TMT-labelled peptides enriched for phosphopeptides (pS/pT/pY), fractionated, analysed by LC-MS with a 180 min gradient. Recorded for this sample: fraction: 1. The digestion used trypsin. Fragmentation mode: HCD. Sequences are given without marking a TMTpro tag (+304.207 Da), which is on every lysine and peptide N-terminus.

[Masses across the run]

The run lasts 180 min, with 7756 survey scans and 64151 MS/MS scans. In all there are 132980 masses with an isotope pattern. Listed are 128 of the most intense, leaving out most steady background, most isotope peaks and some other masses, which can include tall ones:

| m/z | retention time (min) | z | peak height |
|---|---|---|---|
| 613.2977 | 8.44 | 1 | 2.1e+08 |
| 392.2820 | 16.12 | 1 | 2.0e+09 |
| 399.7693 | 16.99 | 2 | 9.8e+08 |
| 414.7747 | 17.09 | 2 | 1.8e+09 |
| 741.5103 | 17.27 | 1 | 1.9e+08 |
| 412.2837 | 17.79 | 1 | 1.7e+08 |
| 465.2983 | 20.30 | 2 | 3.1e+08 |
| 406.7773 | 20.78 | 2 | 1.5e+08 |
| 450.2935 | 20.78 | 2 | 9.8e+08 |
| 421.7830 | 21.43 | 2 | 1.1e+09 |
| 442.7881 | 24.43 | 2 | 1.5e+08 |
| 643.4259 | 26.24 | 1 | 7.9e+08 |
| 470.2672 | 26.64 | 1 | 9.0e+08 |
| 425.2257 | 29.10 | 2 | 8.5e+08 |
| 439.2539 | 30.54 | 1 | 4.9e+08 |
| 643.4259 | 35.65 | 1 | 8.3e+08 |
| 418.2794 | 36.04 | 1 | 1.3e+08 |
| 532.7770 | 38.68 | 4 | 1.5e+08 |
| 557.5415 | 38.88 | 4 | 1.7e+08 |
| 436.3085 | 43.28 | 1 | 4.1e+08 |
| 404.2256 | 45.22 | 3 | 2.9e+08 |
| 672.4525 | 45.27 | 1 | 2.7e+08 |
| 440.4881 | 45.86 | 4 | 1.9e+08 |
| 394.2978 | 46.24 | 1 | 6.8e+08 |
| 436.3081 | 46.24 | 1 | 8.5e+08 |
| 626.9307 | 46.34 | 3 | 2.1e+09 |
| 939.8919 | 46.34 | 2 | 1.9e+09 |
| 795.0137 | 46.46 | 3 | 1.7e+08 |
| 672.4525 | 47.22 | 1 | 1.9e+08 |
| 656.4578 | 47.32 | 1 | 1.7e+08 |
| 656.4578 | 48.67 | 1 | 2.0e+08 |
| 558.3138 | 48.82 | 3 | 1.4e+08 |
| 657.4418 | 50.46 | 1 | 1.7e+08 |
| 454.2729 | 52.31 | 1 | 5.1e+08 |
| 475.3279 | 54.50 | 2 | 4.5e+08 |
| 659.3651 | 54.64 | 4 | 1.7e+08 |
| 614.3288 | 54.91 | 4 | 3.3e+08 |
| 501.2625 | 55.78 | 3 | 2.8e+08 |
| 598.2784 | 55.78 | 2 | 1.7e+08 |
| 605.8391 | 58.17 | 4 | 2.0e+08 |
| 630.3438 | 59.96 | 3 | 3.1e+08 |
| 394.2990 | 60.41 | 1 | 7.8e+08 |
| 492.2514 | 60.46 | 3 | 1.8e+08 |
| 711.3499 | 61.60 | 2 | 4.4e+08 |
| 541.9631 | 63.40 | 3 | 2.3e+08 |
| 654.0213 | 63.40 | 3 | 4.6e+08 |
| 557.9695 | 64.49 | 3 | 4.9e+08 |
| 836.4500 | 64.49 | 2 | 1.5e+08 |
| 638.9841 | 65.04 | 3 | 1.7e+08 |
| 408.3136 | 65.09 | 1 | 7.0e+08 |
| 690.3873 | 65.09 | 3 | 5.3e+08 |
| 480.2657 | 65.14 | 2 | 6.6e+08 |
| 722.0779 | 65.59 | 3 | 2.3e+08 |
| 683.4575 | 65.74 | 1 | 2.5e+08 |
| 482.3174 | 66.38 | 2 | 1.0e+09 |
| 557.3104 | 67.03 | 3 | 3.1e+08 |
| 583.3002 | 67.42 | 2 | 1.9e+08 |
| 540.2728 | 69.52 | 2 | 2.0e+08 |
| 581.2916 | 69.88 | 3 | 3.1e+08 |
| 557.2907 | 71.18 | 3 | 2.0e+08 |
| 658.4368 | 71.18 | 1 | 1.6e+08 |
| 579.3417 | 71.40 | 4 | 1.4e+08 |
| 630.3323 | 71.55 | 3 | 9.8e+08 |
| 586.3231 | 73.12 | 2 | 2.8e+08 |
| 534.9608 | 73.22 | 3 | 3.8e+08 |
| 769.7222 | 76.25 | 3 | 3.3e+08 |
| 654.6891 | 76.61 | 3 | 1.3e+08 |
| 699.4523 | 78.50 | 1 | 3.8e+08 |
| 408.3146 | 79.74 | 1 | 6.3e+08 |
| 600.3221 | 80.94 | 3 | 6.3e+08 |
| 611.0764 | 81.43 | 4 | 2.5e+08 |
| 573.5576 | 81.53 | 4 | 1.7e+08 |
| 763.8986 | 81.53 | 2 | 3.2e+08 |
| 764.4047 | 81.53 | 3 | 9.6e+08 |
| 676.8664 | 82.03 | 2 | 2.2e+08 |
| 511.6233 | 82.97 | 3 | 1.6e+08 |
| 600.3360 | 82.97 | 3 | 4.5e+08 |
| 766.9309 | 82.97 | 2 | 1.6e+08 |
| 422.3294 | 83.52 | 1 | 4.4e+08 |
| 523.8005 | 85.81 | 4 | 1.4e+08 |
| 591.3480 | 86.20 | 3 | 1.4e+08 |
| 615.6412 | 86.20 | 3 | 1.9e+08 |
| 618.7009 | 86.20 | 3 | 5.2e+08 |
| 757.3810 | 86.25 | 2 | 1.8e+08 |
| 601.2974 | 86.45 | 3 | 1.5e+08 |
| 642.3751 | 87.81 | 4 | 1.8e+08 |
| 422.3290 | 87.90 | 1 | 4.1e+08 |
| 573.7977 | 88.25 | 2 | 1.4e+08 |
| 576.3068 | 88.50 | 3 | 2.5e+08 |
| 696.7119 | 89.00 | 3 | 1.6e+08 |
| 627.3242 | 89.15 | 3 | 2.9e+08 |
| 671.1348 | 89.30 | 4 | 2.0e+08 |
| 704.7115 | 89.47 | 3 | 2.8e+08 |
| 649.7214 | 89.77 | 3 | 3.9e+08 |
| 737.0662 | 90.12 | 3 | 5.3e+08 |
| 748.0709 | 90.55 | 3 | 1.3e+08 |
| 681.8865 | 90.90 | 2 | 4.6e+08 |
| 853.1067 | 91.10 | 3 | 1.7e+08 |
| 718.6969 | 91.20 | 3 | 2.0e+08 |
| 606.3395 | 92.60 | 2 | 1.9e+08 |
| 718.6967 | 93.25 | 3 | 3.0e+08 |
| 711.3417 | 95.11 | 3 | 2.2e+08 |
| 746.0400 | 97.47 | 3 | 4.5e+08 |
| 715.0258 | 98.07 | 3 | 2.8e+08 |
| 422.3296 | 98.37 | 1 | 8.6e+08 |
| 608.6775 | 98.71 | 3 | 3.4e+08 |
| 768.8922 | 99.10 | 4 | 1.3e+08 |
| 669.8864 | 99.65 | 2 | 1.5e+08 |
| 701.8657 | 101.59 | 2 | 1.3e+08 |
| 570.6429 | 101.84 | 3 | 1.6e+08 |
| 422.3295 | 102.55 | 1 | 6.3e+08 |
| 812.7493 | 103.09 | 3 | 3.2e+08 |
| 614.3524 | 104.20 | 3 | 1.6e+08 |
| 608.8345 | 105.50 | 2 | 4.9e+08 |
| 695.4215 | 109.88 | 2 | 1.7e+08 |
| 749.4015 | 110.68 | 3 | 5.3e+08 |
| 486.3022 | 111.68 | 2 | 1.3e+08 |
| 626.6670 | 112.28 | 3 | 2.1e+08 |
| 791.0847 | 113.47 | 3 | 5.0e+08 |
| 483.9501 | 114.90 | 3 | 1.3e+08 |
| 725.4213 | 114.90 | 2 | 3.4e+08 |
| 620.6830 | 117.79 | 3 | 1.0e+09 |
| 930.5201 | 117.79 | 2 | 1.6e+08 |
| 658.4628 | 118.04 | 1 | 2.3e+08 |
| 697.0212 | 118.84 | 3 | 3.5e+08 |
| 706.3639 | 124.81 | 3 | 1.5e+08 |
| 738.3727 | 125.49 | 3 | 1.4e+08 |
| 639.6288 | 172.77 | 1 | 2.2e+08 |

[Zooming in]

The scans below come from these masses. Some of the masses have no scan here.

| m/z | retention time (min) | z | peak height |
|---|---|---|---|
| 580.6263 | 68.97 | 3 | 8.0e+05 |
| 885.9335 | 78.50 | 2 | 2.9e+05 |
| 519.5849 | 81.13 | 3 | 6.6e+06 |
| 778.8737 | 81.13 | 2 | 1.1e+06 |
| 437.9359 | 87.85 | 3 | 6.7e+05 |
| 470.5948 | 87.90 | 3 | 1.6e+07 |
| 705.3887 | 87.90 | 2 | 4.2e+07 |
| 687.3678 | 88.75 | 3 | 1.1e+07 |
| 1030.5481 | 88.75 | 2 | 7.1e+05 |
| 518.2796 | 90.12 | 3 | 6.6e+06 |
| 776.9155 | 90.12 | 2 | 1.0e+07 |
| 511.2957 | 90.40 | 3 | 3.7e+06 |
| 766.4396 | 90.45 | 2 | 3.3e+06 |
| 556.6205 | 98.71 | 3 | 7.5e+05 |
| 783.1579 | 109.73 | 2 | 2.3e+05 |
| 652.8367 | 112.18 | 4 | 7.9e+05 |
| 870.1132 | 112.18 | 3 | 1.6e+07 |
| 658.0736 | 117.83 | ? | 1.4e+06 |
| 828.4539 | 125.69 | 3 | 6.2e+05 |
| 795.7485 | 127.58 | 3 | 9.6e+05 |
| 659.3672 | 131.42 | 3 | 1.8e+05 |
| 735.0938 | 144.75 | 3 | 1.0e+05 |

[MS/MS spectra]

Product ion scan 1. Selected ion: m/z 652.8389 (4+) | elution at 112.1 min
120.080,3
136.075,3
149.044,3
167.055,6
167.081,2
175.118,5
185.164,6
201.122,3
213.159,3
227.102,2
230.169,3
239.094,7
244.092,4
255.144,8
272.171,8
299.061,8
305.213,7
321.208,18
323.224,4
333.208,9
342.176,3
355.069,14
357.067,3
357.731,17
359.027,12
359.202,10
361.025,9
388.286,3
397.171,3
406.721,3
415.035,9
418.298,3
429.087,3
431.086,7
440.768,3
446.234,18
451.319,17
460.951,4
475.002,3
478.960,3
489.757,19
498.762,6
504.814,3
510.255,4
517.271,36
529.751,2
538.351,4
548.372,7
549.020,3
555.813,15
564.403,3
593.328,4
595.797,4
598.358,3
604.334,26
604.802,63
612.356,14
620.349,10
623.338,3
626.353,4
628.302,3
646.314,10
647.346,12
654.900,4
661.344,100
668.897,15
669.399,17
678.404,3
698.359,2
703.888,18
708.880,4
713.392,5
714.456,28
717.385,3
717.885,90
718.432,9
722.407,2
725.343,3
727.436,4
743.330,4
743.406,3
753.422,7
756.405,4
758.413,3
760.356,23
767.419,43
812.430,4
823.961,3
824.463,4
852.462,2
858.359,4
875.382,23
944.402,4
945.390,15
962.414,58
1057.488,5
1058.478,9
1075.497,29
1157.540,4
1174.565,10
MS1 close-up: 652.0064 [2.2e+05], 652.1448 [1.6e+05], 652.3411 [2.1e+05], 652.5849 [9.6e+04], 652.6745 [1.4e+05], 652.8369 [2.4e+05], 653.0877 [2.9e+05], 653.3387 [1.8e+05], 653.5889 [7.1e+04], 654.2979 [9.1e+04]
Match: GRLT[Phospho]PSPDIIVLSDNEASSPR 90%
Peak identities: b9^2 at 661.344, b10^2 at 717.885, b8^2 at 604.802, y9 at 962.414, b11^2 at 767.419, y5 at 517.271, y10 at 1075.497, b4-H3PO4 at 714.456, y7 at 760.356, y8 at 875.382, b6-H2O^2 at 489.757, y4 at 446.234, b10-H3PO4^2 iso1 at 669.399, b4-H3PO4^2 at 357.731, b10-H3PO4^2 at 668.897, b8-H3PO4^2 at 555.813, y9-NH3 at 945.390, b9-H3PO4^2 at 612.356, y3 at 359.202, y6 at 646.314, y11 at 1174.565, b11-H3PO4^2 at 718.432, y10-NH3 at 1058.478, y2 at 272.171, y2-NH3 at 255.144, whole tag at 305.213, int(IV-CO) at 185.164, b6^2 at 498.762, y1 at 175.118, y10-H2O at 1057.488, b10-H2O^2 at 708.880, y9-H2O at 944.402, y7-NH3 at 743.330, b4 at 812.430, b12^2 iso1 at 824.463, int(NE) at 244.092, b8-H2O^2 at 595.797, int(PSPDI) at 510.255, y8-NH3 at 858.359, y11-NH3 at 1157.540, int(IV) at 213.159, y6-H2O at 628.302, int(LS) at 201.122, b12^2 at 823.961, b11-H2O^2 at 758.413, b4^2 at 406.721, int(PSPDII) at 623.338, y3-NH3 at 342.176, int(PSPD) at 397.171

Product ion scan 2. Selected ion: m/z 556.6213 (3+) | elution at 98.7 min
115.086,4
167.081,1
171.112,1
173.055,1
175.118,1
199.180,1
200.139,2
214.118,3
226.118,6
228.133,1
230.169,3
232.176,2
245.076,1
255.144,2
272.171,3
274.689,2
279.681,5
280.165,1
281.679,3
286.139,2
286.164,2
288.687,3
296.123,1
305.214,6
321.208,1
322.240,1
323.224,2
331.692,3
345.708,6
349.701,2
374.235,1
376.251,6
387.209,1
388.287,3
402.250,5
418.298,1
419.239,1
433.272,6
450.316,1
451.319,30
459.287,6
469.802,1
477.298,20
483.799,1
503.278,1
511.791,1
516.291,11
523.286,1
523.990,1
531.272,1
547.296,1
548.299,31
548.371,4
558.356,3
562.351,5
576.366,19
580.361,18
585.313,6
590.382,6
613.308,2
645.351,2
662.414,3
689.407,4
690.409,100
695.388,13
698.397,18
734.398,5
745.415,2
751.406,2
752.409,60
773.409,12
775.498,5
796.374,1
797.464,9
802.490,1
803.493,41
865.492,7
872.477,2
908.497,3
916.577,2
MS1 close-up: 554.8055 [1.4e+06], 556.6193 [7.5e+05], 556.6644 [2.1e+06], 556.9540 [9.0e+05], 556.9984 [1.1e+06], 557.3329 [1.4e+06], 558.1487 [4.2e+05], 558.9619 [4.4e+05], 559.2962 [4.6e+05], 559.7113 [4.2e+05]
Match: QDPQVLS[Phospho]PFPR 98%
Peak identities: b2 at 548.299, y6-H3PO4 at 698.397, b4 at 773.409, y4 at 516.291, y7-H3PO4 at 797.464, b1 at 433.272, y5-H3PO4 at 585.313, whole tag at 305.214, y2 at 272.171, b3 at 645.351, b5 at 872.477, y6-H3PO4^2 at 349.701, y2-NH3 at 255.144, a4 at 745.415, y1 at 175.118, y3 at 419.239, y6 at 796.374, b2-NH3 at 531.272, y9-H3PO4^2 at 511.791

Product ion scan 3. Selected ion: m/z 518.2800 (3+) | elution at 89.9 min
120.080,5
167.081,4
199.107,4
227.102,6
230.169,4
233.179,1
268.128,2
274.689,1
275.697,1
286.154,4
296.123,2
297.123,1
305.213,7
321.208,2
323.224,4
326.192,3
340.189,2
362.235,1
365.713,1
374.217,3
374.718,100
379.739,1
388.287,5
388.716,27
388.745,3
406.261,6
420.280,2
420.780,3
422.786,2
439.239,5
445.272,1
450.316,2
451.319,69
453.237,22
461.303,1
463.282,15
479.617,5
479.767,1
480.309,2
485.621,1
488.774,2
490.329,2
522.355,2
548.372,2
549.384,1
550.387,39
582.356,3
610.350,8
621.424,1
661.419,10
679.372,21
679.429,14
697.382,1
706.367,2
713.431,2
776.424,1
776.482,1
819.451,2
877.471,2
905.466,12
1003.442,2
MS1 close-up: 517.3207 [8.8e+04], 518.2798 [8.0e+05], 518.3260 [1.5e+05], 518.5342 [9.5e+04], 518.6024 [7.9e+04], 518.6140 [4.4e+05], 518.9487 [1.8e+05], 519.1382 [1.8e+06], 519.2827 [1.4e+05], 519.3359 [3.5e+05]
Match: TGFS[Phospho]PEVK 99%
Peak identities: y1 at 451.319, y2 at 550.387, b4-H3PO4 at 679.372, b2 at 463.282, y3 at 679.429, b6-H3PO4 at 905.466, y3-H2O at 661.419, b3 at 610.350, whole tag at 305.213, b1 at 406.261, int(PE) at 227.102, immonium F at 120.080, int(PE-CO) at 199.107, a3 at 582.356, y4^2 at 388.745, b6 at 1003.442, b2-H2O at 445.272, y4-H2O^2 at 379.739, p-H3PO4^3 at 485.621, b5-H3PO4 at 776.424, y2^2 at 275.697, y4 at 776.482

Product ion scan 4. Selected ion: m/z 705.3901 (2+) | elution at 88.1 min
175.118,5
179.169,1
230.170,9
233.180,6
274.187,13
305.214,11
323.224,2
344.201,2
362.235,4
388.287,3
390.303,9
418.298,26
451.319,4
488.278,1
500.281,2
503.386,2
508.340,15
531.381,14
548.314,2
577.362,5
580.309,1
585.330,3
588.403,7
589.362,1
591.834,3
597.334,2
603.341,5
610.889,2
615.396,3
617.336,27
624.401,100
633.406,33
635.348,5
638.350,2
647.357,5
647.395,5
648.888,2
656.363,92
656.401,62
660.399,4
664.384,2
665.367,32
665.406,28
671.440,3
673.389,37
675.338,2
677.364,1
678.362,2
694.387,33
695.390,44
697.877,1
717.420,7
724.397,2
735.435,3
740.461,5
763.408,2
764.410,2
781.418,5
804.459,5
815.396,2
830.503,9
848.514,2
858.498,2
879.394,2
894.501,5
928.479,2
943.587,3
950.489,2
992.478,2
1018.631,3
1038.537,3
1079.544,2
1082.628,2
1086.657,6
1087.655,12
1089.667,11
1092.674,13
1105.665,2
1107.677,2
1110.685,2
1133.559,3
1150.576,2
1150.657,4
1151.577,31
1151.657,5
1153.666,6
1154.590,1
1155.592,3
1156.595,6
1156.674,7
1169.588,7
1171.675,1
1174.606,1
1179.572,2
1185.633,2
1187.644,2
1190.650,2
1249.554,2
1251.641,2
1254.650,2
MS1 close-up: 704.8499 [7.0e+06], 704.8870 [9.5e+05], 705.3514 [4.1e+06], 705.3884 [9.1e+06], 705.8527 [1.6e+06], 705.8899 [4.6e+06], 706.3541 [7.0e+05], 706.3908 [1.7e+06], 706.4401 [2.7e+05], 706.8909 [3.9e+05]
Match: LLGM[Oxidation]S[Phospho]GK 90%
Peak identities: p-H3PO4^2 at 656.401, p-CH4SO^2 at 673.389, b1 at 418.298, y2 at 508.340, b2 at 531.381, whole tag at 305.214, a1 at 390.303, b3 at 588.403, y3-H3PO4 at 577.362, y5-H3PO4 at 781.418, y6-H3PO4 at 894.501, b5-H3PO4 at 804.459, y1 at 451.319, b4 at 735.435, b4-CH4SO at 671.440, a2 at 503.386, y5-CH4SO at 815.396, y6 at 992.478, y4-H3PO4 at 724.397, y3 at 675.338, y6-CH4SO at 928.479, y5 at 879.394

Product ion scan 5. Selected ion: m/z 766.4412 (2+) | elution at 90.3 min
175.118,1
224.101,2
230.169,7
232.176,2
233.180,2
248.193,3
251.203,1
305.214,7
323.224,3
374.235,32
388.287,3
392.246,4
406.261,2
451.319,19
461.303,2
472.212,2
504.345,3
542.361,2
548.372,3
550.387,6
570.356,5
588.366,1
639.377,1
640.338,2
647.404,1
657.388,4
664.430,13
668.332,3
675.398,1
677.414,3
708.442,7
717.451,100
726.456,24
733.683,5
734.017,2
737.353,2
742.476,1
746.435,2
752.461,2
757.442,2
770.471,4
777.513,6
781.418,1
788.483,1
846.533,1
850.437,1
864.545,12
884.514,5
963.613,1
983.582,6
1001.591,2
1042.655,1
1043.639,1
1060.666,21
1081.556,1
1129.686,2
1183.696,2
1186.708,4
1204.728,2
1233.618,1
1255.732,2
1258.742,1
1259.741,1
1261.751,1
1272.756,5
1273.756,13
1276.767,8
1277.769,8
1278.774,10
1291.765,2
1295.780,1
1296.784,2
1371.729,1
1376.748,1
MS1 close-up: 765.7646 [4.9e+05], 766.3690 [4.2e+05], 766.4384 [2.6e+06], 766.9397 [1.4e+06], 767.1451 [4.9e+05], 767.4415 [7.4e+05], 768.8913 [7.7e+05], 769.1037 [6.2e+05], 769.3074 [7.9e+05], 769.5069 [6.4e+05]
Match: S[Phospho]PVSINVK 99%
Peak identities: p-H3PO4^2 at 717.451, y7 at 1060.666, y1 at 451.319, y3 at 664.430, y5 at 864.545, whole tag at 305.214, y2 at 550.387, y4 at 777.513, b7-H3PO4 at 983.582, b3-H3PO4 at 570.356, b6-H3PO4 at 884.514, b5-H3PO4 at 770.471, b4-H3PO4 at 657.388, b3 at 668.332, b1 at 472.212, b4-H2O at 737.353, a3 at 640.338, y7-H2O at 1042.655, y6 at 963.613, y7-NH3 at 1043.639, y3-NH3 at 647.404, b7 at 1081.556, b5-H2O at 850.437, y5-H2O at 846.533

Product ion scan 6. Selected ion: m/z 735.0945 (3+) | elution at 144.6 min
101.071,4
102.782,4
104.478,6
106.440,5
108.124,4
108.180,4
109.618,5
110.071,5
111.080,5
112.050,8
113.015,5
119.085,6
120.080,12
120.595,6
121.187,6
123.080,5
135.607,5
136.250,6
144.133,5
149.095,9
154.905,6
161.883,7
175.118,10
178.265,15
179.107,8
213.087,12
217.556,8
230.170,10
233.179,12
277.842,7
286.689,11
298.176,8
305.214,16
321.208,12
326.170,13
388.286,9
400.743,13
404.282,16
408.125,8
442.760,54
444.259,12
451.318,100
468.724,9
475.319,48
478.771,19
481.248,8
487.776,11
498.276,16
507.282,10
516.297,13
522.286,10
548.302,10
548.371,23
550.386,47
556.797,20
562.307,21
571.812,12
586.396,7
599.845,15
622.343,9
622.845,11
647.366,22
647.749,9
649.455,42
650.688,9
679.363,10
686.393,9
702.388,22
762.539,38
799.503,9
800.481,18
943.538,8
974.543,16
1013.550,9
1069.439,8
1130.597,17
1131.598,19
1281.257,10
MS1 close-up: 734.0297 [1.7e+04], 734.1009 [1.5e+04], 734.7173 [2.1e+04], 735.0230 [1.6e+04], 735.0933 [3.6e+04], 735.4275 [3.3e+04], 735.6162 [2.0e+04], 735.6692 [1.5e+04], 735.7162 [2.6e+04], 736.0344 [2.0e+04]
Match: GIPLDSSS[Phospho]SLVIVVK via the M+1 peak 55%; else GIPLDSSSS[Phospho]LVIVVK via the M+1 peak 20%; else GIPLDSS[Phospho]SSLVIVVK via the M+1 peak 15%
Localization is not certain.
Peak identities (best match): y1 at 451.318, b2 at 475.319, y2 at 550.386, y3 at 649.455, y4 at 762.539, b9-H3PO4 iso1 at 1131.598, b5 at 800.481, b9-H3PO4 at 1130.597, b7 at 974.543, whole tag at 305.214, int(PLD) at 326.170

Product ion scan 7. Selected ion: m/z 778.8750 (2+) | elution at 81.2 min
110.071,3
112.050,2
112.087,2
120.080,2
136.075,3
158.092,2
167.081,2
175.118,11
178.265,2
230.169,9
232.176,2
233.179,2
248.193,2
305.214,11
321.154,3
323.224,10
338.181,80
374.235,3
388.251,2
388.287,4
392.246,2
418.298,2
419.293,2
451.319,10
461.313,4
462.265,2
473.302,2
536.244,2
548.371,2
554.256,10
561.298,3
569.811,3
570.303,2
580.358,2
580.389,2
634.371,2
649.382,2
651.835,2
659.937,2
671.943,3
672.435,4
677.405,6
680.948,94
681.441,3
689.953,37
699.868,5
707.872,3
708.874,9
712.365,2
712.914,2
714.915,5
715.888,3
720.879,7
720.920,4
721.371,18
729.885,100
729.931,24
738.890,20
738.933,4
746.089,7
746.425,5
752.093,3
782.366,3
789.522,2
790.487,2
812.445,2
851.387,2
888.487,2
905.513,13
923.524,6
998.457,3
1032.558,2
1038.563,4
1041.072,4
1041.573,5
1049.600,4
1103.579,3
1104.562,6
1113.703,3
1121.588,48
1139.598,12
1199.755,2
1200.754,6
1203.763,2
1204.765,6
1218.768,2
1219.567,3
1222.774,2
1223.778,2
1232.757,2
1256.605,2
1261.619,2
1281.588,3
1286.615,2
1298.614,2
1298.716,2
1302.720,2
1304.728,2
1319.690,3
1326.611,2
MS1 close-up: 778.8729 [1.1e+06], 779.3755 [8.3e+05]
Match: RFS[Phospho]LDTDYR 95%
Peak identities: p-H3PO4^2 at 729.885, y2 at 338.181, b7-H3PO4 at 1121.588, b5-H3PO4 at 905.513, y1 at 175.118, whole tag at 305.214, y4 at 554.256, b3-H3PO4 at 677.405, b1 at 461.313, y8-H3PO4 at 998.457, y2-NH3 at 321.154, b7-H3PO4^2 at 561.298, y6 at 782.366, immonium Y at 136.075, b7 at 1219.567, y7-H3PO4 at 851.387, immonium R-NH3 at 112.087, a2 at 580.389, b4-H3PO4 at 790.487, y4-H2O at 536.244, y1-NH3 at 158.092, immonium F at 120.080

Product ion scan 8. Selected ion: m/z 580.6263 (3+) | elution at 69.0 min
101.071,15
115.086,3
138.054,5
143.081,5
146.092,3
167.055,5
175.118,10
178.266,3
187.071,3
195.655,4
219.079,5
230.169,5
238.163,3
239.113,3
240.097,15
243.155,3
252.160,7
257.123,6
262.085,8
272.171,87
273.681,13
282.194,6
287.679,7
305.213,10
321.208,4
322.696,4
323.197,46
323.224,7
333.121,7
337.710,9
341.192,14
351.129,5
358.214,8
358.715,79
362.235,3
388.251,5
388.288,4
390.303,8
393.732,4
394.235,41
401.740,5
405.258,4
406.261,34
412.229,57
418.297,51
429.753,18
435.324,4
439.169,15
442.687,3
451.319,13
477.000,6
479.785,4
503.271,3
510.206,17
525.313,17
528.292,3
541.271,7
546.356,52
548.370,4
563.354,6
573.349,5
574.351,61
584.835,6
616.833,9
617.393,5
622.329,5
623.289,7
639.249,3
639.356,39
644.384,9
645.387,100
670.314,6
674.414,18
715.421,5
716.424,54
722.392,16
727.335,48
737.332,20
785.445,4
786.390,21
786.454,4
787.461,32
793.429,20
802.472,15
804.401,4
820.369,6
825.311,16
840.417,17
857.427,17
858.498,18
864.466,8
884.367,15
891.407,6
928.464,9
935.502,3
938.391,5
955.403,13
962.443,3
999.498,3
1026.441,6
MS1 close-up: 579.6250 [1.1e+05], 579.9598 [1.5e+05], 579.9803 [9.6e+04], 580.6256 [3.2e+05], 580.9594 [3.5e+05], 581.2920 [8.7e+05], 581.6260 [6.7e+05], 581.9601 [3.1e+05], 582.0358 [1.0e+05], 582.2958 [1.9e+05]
Match: IQQQLGEEAS[Phospho]PR 99%
Peak identities: y2 at 272.171, y4-H3PO4 at 412.229, b2 at 546.356, b1 at 418.297, y7-H3PO4 at 727.335, b3 at 674.414, y4 at 510.206, y8-H3PO4 at 840.417, y7 at 825.311, b4 at 802.472, y3 at 439.169, immonium Q at 101.071, y3-H3PO4 at 341.192, y1 at 175.118, whole tag at 305.213, a1 at 390.303, y5-H3PO4 at 541.271, y6-H3PO4 at 670.314, y8 at 938.391, b4-NH3 iso1 at 786.454, b4-NH3 at 785.445, y5 at 639.249

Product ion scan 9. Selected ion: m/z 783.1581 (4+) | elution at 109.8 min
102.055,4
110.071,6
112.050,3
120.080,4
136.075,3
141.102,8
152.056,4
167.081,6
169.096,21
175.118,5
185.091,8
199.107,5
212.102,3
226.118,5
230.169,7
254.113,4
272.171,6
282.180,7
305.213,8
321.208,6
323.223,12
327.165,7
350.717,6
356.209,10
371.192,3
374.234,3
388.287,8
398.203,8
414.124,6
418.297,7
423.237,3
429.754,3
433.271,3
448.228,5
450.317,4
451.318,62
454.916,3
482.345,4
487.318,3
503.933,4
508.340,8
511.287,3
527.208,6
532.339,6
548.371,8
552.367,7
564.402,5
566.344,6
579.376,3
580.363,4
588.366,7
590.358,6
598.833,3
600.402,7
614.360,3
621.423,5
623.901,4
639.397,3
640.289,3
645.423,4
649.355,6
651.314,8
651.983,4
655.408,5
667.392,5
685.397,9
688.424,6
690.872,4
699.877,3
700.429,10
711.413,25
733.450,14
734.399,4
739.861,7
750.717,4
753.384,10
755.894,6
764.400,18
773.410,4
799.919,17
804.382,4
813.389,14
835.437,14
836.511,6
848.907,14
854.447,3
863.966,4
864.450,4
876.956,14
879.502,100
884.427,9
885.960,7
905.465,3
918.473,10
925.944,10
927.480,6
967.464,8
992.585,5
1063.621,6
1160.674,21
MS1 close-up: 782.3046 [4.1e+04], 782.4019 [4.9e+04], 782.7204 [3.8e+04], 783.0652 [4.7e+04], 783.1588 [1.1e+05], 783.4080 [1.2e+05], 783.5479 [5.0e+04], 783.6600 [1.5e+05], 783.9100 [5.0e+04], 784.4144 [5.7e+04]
Match: ERPPT[Phospho]ELSTTEAATTPALPAPTLQPR 45%; else ERPPTELS[Phospho]TTEAATTPALPAPTLQPR 40%; else another sequence or form 15%
Localization is not certain.
Peak identities (best match): y8 at 879.502, y6 at 711.413, y11 at 1160.674, b11-H3PO4^2 at 764.400, b12-H3PO4^2 at 799.919, b13-H3PO4^2 at 835.437, b11^2 at 813.389, b12^2 at 848.907, b14-H2O^2 at 925.944, y6^2 at 356.209, b13^2 at 884.427, whole tag at 305.213, int(PAL) at 282.180, b14-H3PO4^2 at 885.960, b10-H2O^2 at 739.861, y2 at 272.171, y10 at 1063.621, b9-H3PO4^2 at 649.355, b2 at 590.358, y1 at 175.118, y9 at 992.585, immonium E at 102.055, b11-H2O^2 at 804.382, b8-H3PO4^2 at 598.833, int(ATTP) at 371.192, y5 at 614.360, b10-H3PO4^2 at 699.877

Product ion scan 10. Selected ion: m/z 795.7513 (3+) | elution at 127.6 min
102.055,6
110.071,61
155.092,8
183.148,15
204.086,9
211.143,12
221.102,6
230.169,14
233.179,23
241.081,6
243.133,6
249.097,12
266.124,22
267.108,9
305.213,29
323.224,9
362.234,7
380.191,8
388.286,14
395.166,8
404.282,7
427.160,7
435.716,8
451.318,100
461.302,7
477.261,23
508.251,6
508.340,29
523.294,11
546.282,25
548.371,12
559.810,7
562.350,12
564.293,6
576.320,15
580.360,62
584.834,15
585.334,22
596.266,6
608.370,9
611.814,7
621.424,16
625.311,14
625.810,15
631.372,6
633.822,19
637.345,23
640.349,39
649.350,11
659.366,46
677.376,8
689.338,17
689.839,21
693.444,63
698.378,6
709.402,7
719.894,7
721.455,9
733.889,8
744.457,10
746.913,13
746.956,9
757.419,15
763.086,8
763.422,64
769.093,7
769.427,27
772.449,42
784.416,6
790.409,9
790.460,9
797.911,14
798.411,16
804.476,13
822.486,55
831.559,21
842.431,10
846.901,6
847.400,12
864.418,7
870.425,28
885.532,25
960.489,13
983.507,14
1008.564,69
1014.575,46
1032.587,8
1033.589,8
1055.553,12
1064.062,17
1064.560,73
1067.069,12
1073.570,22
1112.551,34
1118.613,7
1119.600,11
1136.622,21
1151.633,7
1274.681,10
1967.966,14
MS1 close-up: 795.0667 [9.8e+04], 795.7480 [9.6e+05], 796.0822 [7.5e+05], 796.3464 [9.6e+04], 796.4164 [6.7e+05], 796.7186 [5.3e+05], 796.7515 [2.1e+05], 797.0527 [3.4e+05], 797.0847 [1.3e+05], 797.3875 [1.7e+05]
Match: unidentified

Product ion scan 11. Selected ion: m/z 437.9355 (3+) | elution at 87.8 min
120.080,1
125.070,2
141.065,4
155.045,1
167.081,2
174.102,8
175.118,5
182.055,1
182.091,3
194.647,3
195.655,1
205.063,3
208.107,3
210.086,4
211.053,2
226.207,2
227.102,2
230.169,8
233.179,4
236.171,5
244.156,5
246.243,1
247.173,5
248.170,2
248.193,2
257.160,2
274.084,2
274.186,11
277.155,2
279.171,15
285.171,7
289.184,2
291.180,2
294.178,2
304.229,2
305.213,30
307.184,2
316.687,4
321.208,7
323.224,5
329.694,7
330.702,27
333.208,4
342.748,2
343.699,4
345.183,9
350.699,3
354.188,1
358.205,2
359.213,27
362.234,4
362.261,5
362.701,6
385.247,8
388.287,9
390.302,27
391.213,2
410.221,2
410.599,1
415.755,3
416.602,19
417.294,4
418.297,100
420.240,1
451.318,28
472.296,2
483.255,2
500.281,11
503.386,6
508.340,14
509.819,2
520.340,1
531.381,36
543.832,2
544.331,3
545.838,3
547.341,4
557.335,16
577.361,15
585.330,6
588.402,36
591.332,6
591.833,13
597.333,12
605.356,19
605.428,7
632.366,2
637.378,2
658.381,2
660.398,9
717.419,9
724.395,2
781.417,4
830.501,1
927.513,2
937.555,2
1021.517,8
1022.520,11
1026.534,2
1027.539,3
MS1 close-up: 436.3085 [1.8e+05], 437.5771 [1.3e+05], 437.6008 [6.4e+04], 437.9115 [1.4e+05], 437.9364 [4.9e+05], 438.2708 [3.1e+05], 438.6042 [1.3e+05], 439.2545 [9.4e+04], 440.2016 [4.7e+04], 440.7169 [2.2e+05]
Against scan 4, the neutral mass is about 97.98 Da lighter. Recurring here: scan 4's b1, b2, b3, y1 and y2. Moved by the same mass: scan 4's y3 to 577.361, y5 to 781.417.
Match: LLGM[Oxidation]S[Dehydrated]GK 90%
Peak identities: b1 at 418.297, b2 at 531.381, b3 at 588.402, whole tag at 305.213, y1 at 451.318, y5-CH4SO^2 at 359.213, a1 at 390.302, y4-CH4SO^2 at 330.702, p-CH4SO^3 at 416.602, y3 at 577.361, y2 at 508.340, y5-CH4SO at 717.419, y4-CH4SO at 660.398, y4^2 at 362.701, a2 at 503.386, y5 at 781.417, y5^2 at 391.213, y3^2 at 289.184, int(GM[Oxidation]S[Dehydrated]) at 274.084, y4 at 724.395, y6-CH4SO at 830.501, y4-NH3^2 at 354.188

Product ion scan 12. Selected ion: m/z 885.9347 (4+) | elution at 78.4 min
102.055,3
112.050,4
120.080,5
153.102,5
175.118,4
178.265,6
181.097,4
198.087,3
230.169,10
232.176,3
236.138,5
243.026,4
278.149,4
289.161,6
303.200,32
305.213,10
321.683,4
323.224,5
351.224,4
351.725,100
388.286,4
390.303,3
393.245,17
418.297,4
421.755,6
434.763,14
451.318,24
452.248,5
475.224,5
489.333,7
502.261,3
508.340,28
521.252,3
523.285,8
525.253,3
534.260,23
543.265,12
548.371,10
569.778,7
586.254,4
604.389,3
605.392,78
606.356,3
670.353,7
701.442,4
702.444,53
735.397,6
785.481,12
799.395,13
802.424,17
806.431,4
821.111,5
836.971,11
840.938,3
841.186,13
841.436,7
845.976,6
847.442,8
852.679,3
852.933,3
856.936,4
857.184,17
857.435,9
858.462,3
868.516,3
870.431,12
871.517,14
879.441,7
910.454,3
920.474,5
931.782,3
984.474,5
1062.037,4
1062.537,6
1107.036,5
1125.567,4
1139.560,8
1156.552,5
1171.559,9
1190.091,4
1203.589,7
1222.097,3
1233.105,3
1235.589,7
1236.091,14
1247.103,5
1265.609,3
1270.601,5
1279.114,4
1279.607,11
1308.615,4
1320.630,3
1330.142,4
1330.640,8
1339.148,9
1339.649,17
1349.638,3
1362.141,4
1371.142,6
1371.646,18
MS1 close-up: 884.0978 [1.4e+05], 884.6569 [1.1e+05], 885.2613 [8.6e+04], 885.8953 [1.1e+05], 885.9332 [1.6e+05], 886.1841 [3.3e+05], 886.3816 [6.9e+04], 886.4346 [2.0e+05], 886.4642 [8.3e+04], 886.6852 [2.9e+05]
Match: M[Oxidation]AFEANTASTASVRPTQEEQSTT[Phospho]PPGK 95%
Peak identities: y4^2 at 351.725, y3 at 605.392, y4 at 702.444, y3^2 at 303.200, y2 at 508.340, y1 at 451.318, b23-H3PO4^2 iso1 at 1371.646, y5-H3PO4^2 at 393.245, b20^2 iso1 at 1236.091, b4 at 799.395, y5-H3PO4 at 785.481, b5 at 870.431, b21^2 iso1 at 1279.607, whole tag at 305.213, b19^2 at 1171.559, b2 at 523.285, b20^2 at 1235.589, b3 at 670.353, b14^2 at 879.441, b4-CH4SO at 735.397, b23-H3PO4^2 at 1371.142, b21-NH3^2 at 1270.601, b1 at 452.248, b6 at 984.474, b18^2 at 1107.036, b8 at 1156.552, b6-CH4SO at 920.474, immonium F at 120.080, b21^2 at 1279.114, b5-CH4SO at 806.431, b3-CH4SO at 606.356, immonium E at 102.055, b22-H2O^2 at 1320.630

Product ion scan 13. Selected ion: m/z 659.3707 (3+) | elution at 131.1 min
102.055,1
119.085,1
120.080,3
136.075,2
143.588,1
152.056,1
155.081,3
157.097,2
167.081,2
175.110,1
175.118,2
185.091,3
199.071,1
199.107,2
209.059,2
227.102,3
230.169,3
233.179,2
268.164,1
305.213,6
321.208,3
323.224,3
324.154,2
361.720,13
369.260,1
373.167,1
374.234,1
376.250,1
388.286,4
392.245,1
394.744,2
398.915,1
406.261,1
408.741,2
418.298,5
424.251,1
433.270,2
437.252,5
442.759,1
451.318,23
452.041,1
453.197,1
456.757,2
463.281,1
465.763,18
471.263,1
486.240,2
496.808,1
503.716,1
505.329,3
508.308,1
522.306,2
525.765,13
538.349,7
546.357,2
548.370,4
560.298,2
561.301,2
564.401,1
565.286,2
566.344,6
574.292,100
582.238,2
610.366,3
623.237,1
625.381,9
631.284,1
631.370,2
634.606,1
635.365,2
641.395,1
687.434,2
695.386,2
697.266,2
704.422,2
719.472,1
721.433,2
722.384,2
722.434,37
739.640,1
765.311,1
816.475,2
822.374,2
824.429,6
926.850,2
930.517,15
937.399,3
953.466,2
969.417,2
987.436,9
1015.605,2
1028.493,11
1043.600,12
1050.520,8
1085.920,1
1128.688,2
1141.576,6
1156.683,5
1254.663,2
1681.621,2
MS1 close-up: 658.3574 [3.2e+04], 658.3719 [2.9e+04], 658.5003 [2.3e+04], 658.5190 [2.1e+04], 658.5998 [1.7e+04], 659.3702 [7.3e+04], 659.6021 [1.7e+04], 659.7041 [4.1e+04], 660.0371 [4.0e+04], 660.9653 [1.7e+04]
Match: LSLS[Phospho]EGGLIPSSK 95%
Peak identities: y4 at 722.434, y1 at 451.318, b7-H3PO4 at 930.517, y4^2 at 361.720, b8-H3PO4 at 1043.600, b7 at 1028.493, y3 at 625.381, y2 at 538.349, b8 at 1141.576, whole tag at 305.213, b9-H3PO4 at 1156.683, b1 at 418.298, b2 at 505.329, b5-H3PO4 at 816.475, b9 at 1254.663, b6-H2O at 953.466, b4-H3PO4 at 687.434, y4-H2O at 704.422, immonium E at 102.055

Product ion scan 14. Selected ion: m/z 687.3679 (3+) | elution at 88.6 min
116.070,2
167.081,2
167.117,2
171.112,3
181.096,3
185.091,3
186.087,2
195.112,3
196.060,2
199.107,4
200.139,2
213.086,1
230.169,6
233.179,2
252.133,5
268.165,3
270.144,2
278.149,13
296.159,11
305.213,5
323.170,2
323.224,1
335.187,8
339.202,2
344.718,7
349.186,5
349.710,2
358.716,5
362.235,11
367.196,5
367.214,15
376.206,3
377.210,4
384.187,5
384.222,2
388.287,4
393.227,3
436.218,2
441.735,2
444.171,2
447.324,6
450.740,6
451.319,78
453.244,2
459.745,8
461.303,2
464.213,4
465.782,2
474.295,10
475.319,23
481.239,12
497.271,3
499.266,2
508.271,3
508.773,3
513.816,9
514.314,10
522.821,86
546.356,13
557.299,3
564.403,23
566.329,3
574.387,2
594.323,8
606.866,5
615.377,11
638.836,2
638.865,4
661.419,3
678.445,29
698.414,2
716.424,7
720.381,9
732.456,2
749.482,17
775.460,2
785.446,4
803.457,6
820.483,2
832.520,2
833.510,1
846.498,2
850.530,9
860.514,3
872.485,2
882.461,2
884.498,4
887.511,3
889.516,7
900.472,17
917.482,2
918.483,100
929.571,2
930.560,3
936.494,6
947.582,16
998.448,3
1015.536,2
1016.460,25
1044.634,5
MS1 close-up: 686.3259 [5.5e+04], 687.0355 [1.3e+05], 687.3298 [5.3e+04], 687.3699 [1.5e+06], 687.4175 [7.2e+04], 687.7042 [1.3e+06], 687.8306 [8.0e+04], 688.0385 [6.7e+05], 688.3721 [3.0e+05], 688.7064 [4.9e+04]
Match: GIAS[Phospho]TSDPPTANIK 80%; else GIAST[Phospho]SDPPTANIK 15%
Localization is not certain.
Peak identities (best match): b7-H3PO4 at 918.483, y7^2 at 522.821, y1 at 451.319, y3 at 678.445, b7 at 1016.460, b2 at 475.319, y2 at 564.403, y4 at 749.482, y6 at 947.582, int(PPT-H2O) at 278.149, b3 at 546.356, int(PPTAN) at 481.239, b4-H3PO4 at 615.377, b1 at 362.235, int(PPT) at 296.159, y7-H2O^2 iso1 at 514.314, y6^2 at 474.295, y7-H2O^2 at 513.816, y5 at 850.530, int(PPTANI) at 594.323, b5-H3PO4 at 716.424, b6-H3PO4 at 803.457, a2 at 447.324, int(PPTA) at 367.196, whole tag at 305.213, y7 at 1044.634, int(PTAN) at 384.187, int(PTA-H2O) at 252.133, int(PT) at 199.107, y6-NH3 at 930.560, b7-H2O at 998.448, int(PP) at 195.112, y3-NH3 at 661.419, int(PT-H2O) at 181.096, int(PT-CO) at 171.112, int(DP-CO) at 185.091, int(PTANI) at 497.271, y4-NH3 at 732.456, b8-H3PO4 at 1015.536, y6-H2O at 929.571, y6-NH3^2 at 465.782, int(AN) at 186.087, int(PTA) at 270.144, int(PP-CO) at 167.117, y5-H2O at 832.520, int(DP) at 213.086, y5-NH3 at 833.510

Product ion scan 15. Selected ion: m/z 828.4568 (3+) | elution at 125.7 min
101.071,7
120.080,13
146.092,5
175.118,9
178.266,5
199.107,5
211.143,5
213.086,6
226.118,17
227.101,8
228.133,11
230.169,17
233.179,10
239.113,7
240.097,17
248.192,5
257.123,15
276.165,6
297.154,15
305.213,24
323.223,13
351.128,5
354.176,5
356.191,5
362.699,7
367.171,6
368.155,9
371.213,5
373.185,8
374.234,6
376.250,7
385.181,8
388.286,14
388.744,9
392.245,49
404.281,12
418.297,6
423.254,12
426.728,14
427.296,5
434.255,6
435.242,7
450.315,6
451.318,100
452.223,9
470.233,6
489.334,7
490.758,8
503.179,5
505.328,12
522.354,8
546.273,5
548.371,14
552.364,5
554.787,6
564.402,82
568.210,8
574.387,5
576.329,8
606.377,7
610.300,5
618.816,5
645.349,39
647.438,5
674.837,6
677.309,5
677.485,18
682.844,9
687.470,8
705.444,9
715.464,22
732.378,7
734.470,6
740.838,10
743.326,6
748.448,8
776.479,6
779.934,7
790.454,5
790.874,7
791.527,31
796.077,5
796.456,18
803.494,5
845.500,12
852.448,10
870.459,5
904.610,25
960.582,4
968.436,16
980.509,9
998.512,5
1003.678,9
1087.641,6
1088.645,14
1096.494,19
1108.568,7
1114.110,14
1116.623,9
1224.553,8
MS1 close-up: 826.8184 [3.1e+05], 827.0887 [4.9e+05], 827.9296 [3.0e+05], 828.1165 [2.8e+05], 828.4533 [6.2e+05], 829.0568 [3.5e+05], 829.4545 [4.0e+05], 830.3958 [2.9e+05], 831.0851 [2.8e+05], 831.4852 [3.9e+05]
Match: SPSS[Phospho]PQQQQQVLNILK 95%
Peak identities: y1 at 451.318, y2 at 564.402, b1 at 392.245, b4-H3PO4 at 645.349, y4 at 791.527, y5 at 904.610, whole tag at 305.213, b7 at 1096.494, y3 at 677.485, b6 at 968.436, y6 at 1003.678, int(QQQ) at 385.181, b3 at 576.329, b8 at 1224.553, immonium Q at 101.071, b4 at 743.326, b7-H3PO4 at 998.512, b6-H3PO4 at 870.459, int(QQV) at 356.191, int(PQQ) at 354.176

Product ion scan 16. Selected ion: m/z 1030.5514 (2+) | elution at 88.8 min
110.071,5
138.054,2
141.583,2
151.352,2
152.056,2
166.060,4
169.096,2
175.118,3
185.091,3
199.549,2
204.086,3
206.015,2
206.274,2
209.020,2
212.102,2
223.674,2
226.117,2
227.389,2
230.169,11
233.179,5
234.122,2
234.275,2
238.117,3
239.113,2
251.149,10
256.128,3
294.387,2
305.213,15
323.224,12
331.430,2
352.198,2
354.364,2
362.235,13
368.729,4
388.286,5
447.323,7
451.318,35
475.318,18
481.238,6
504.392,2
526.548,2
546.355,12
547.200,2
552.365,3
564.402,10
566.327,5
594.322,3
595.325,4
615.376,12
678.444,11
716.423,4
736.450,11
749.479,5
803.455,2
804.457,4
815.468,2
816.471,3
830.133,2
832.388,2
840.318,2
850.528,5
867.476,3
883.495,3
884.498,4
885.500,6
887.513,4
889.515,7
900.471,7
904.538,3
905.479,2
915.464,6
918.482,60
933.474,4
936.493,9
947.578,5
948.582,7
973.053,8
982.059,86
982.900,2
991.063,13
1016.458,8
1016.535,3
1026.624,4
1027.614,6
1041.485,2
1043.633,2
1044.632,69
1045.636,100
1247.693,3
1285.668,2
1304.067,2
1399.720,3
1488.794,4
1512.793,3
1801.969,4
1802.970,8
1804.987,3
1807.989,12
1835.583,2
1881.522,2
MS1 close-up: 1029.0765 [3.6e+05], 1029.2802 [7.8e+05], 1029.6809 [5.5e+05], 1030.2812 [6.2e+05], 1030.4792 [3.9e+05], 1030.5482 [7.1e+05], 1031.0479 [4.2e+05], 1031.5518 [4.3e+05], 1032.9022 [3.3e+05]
Match: GIAS[Phospho]TSDPPTANIK 65%; else GIASTS[Phospho]DPPTANIK 20%; else GIAST[Phospho]SDPPTANIK 10%
Localization is not certain.
Peak identities (best match): y7 at 1044.632, b7-H3PO4 at 918.482, y1 at 451.318, b2 at 475.318, whole tag at 305.213, b1 at 362.235, b3 at 546.355, b4-H3PO4 at 615.376, y3 at 678.444, y2 at 564.402, b7 at 1016.458, a2 at 447.323, y7-NH3 at 1027.614, int(PPTAN) at 481.238, y4 at 749.479, y6 at 947.578, y5 at 850.528, y7-H2O at 1026.624, b5-H3PO4 at 716.423, int(PPTANI) at 594.322, b6-H3PO4 at 803.455

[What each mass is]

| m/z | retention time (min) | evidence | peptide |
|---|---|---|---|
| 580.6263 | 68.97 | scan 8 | IQQQLGEEAS[Phospho]PR |
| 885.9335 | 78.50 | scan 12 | M[Oxidation]AFEANTASTASVRPTQEEQSTT[Phospho]PPGK |
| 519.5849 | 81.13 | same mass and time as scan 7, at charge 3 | RFS[Phospho]LDTDYR |
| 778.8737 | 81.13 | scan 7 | RFS[Phospho]LDTDYR |
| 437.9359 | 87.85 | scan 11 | LLGM[Oxidation]S[Dehydrated]GK |
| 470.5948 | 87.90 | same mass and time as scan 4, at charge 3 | LLGM[Oxidation]S[Phospho]GK |
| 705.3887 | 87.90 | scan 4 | LLGM[Oxidation]S[Phospho]GK |
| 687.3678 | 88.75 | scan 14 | GIAS[Phospho]TSDPPTANIK (site uncertain) |
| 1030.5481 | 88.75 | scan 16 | GIAS[Phospho]TSDPPTANIK (site uncertain) |
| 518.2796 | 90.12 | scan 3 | TGFS[Phospho]PEVK |
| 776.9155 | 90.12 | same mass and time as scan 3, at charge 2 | TGFS[Phospho]PEVK |
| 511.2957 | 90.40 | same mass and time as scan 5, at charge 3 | S[Phospho]PVSINVK |
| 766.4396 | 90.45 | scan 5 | S[Phospho]PVSINVK |
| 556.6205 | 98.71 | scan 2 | QDPQVLS[Phospho]PFPR |
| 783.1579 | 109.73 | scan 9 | ERPPT[Phospho]ELSTTEAATTPALPAPTLQPR (site uncertain) |
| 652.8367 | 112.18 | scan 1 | GRLT[Phospho]PSPDIIVLSDNEASSPR |
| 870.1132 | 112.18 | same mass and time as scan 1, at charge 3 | GRLT[Phospho]PSPDIIVLSDNEASSPR |
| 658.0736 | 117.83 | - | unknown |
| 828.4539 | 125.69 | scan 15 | SPSS[Phospho]PQQQQQVLNILK |
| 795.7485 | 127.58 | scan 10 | unknown |
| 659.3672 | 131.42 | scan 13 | LSLS[Phospho]EGGLIPSSK |
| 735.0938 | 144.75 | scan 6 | GIPLDSSS[Phospho]SLVIVVK via the M+1 peak (site uncertain) |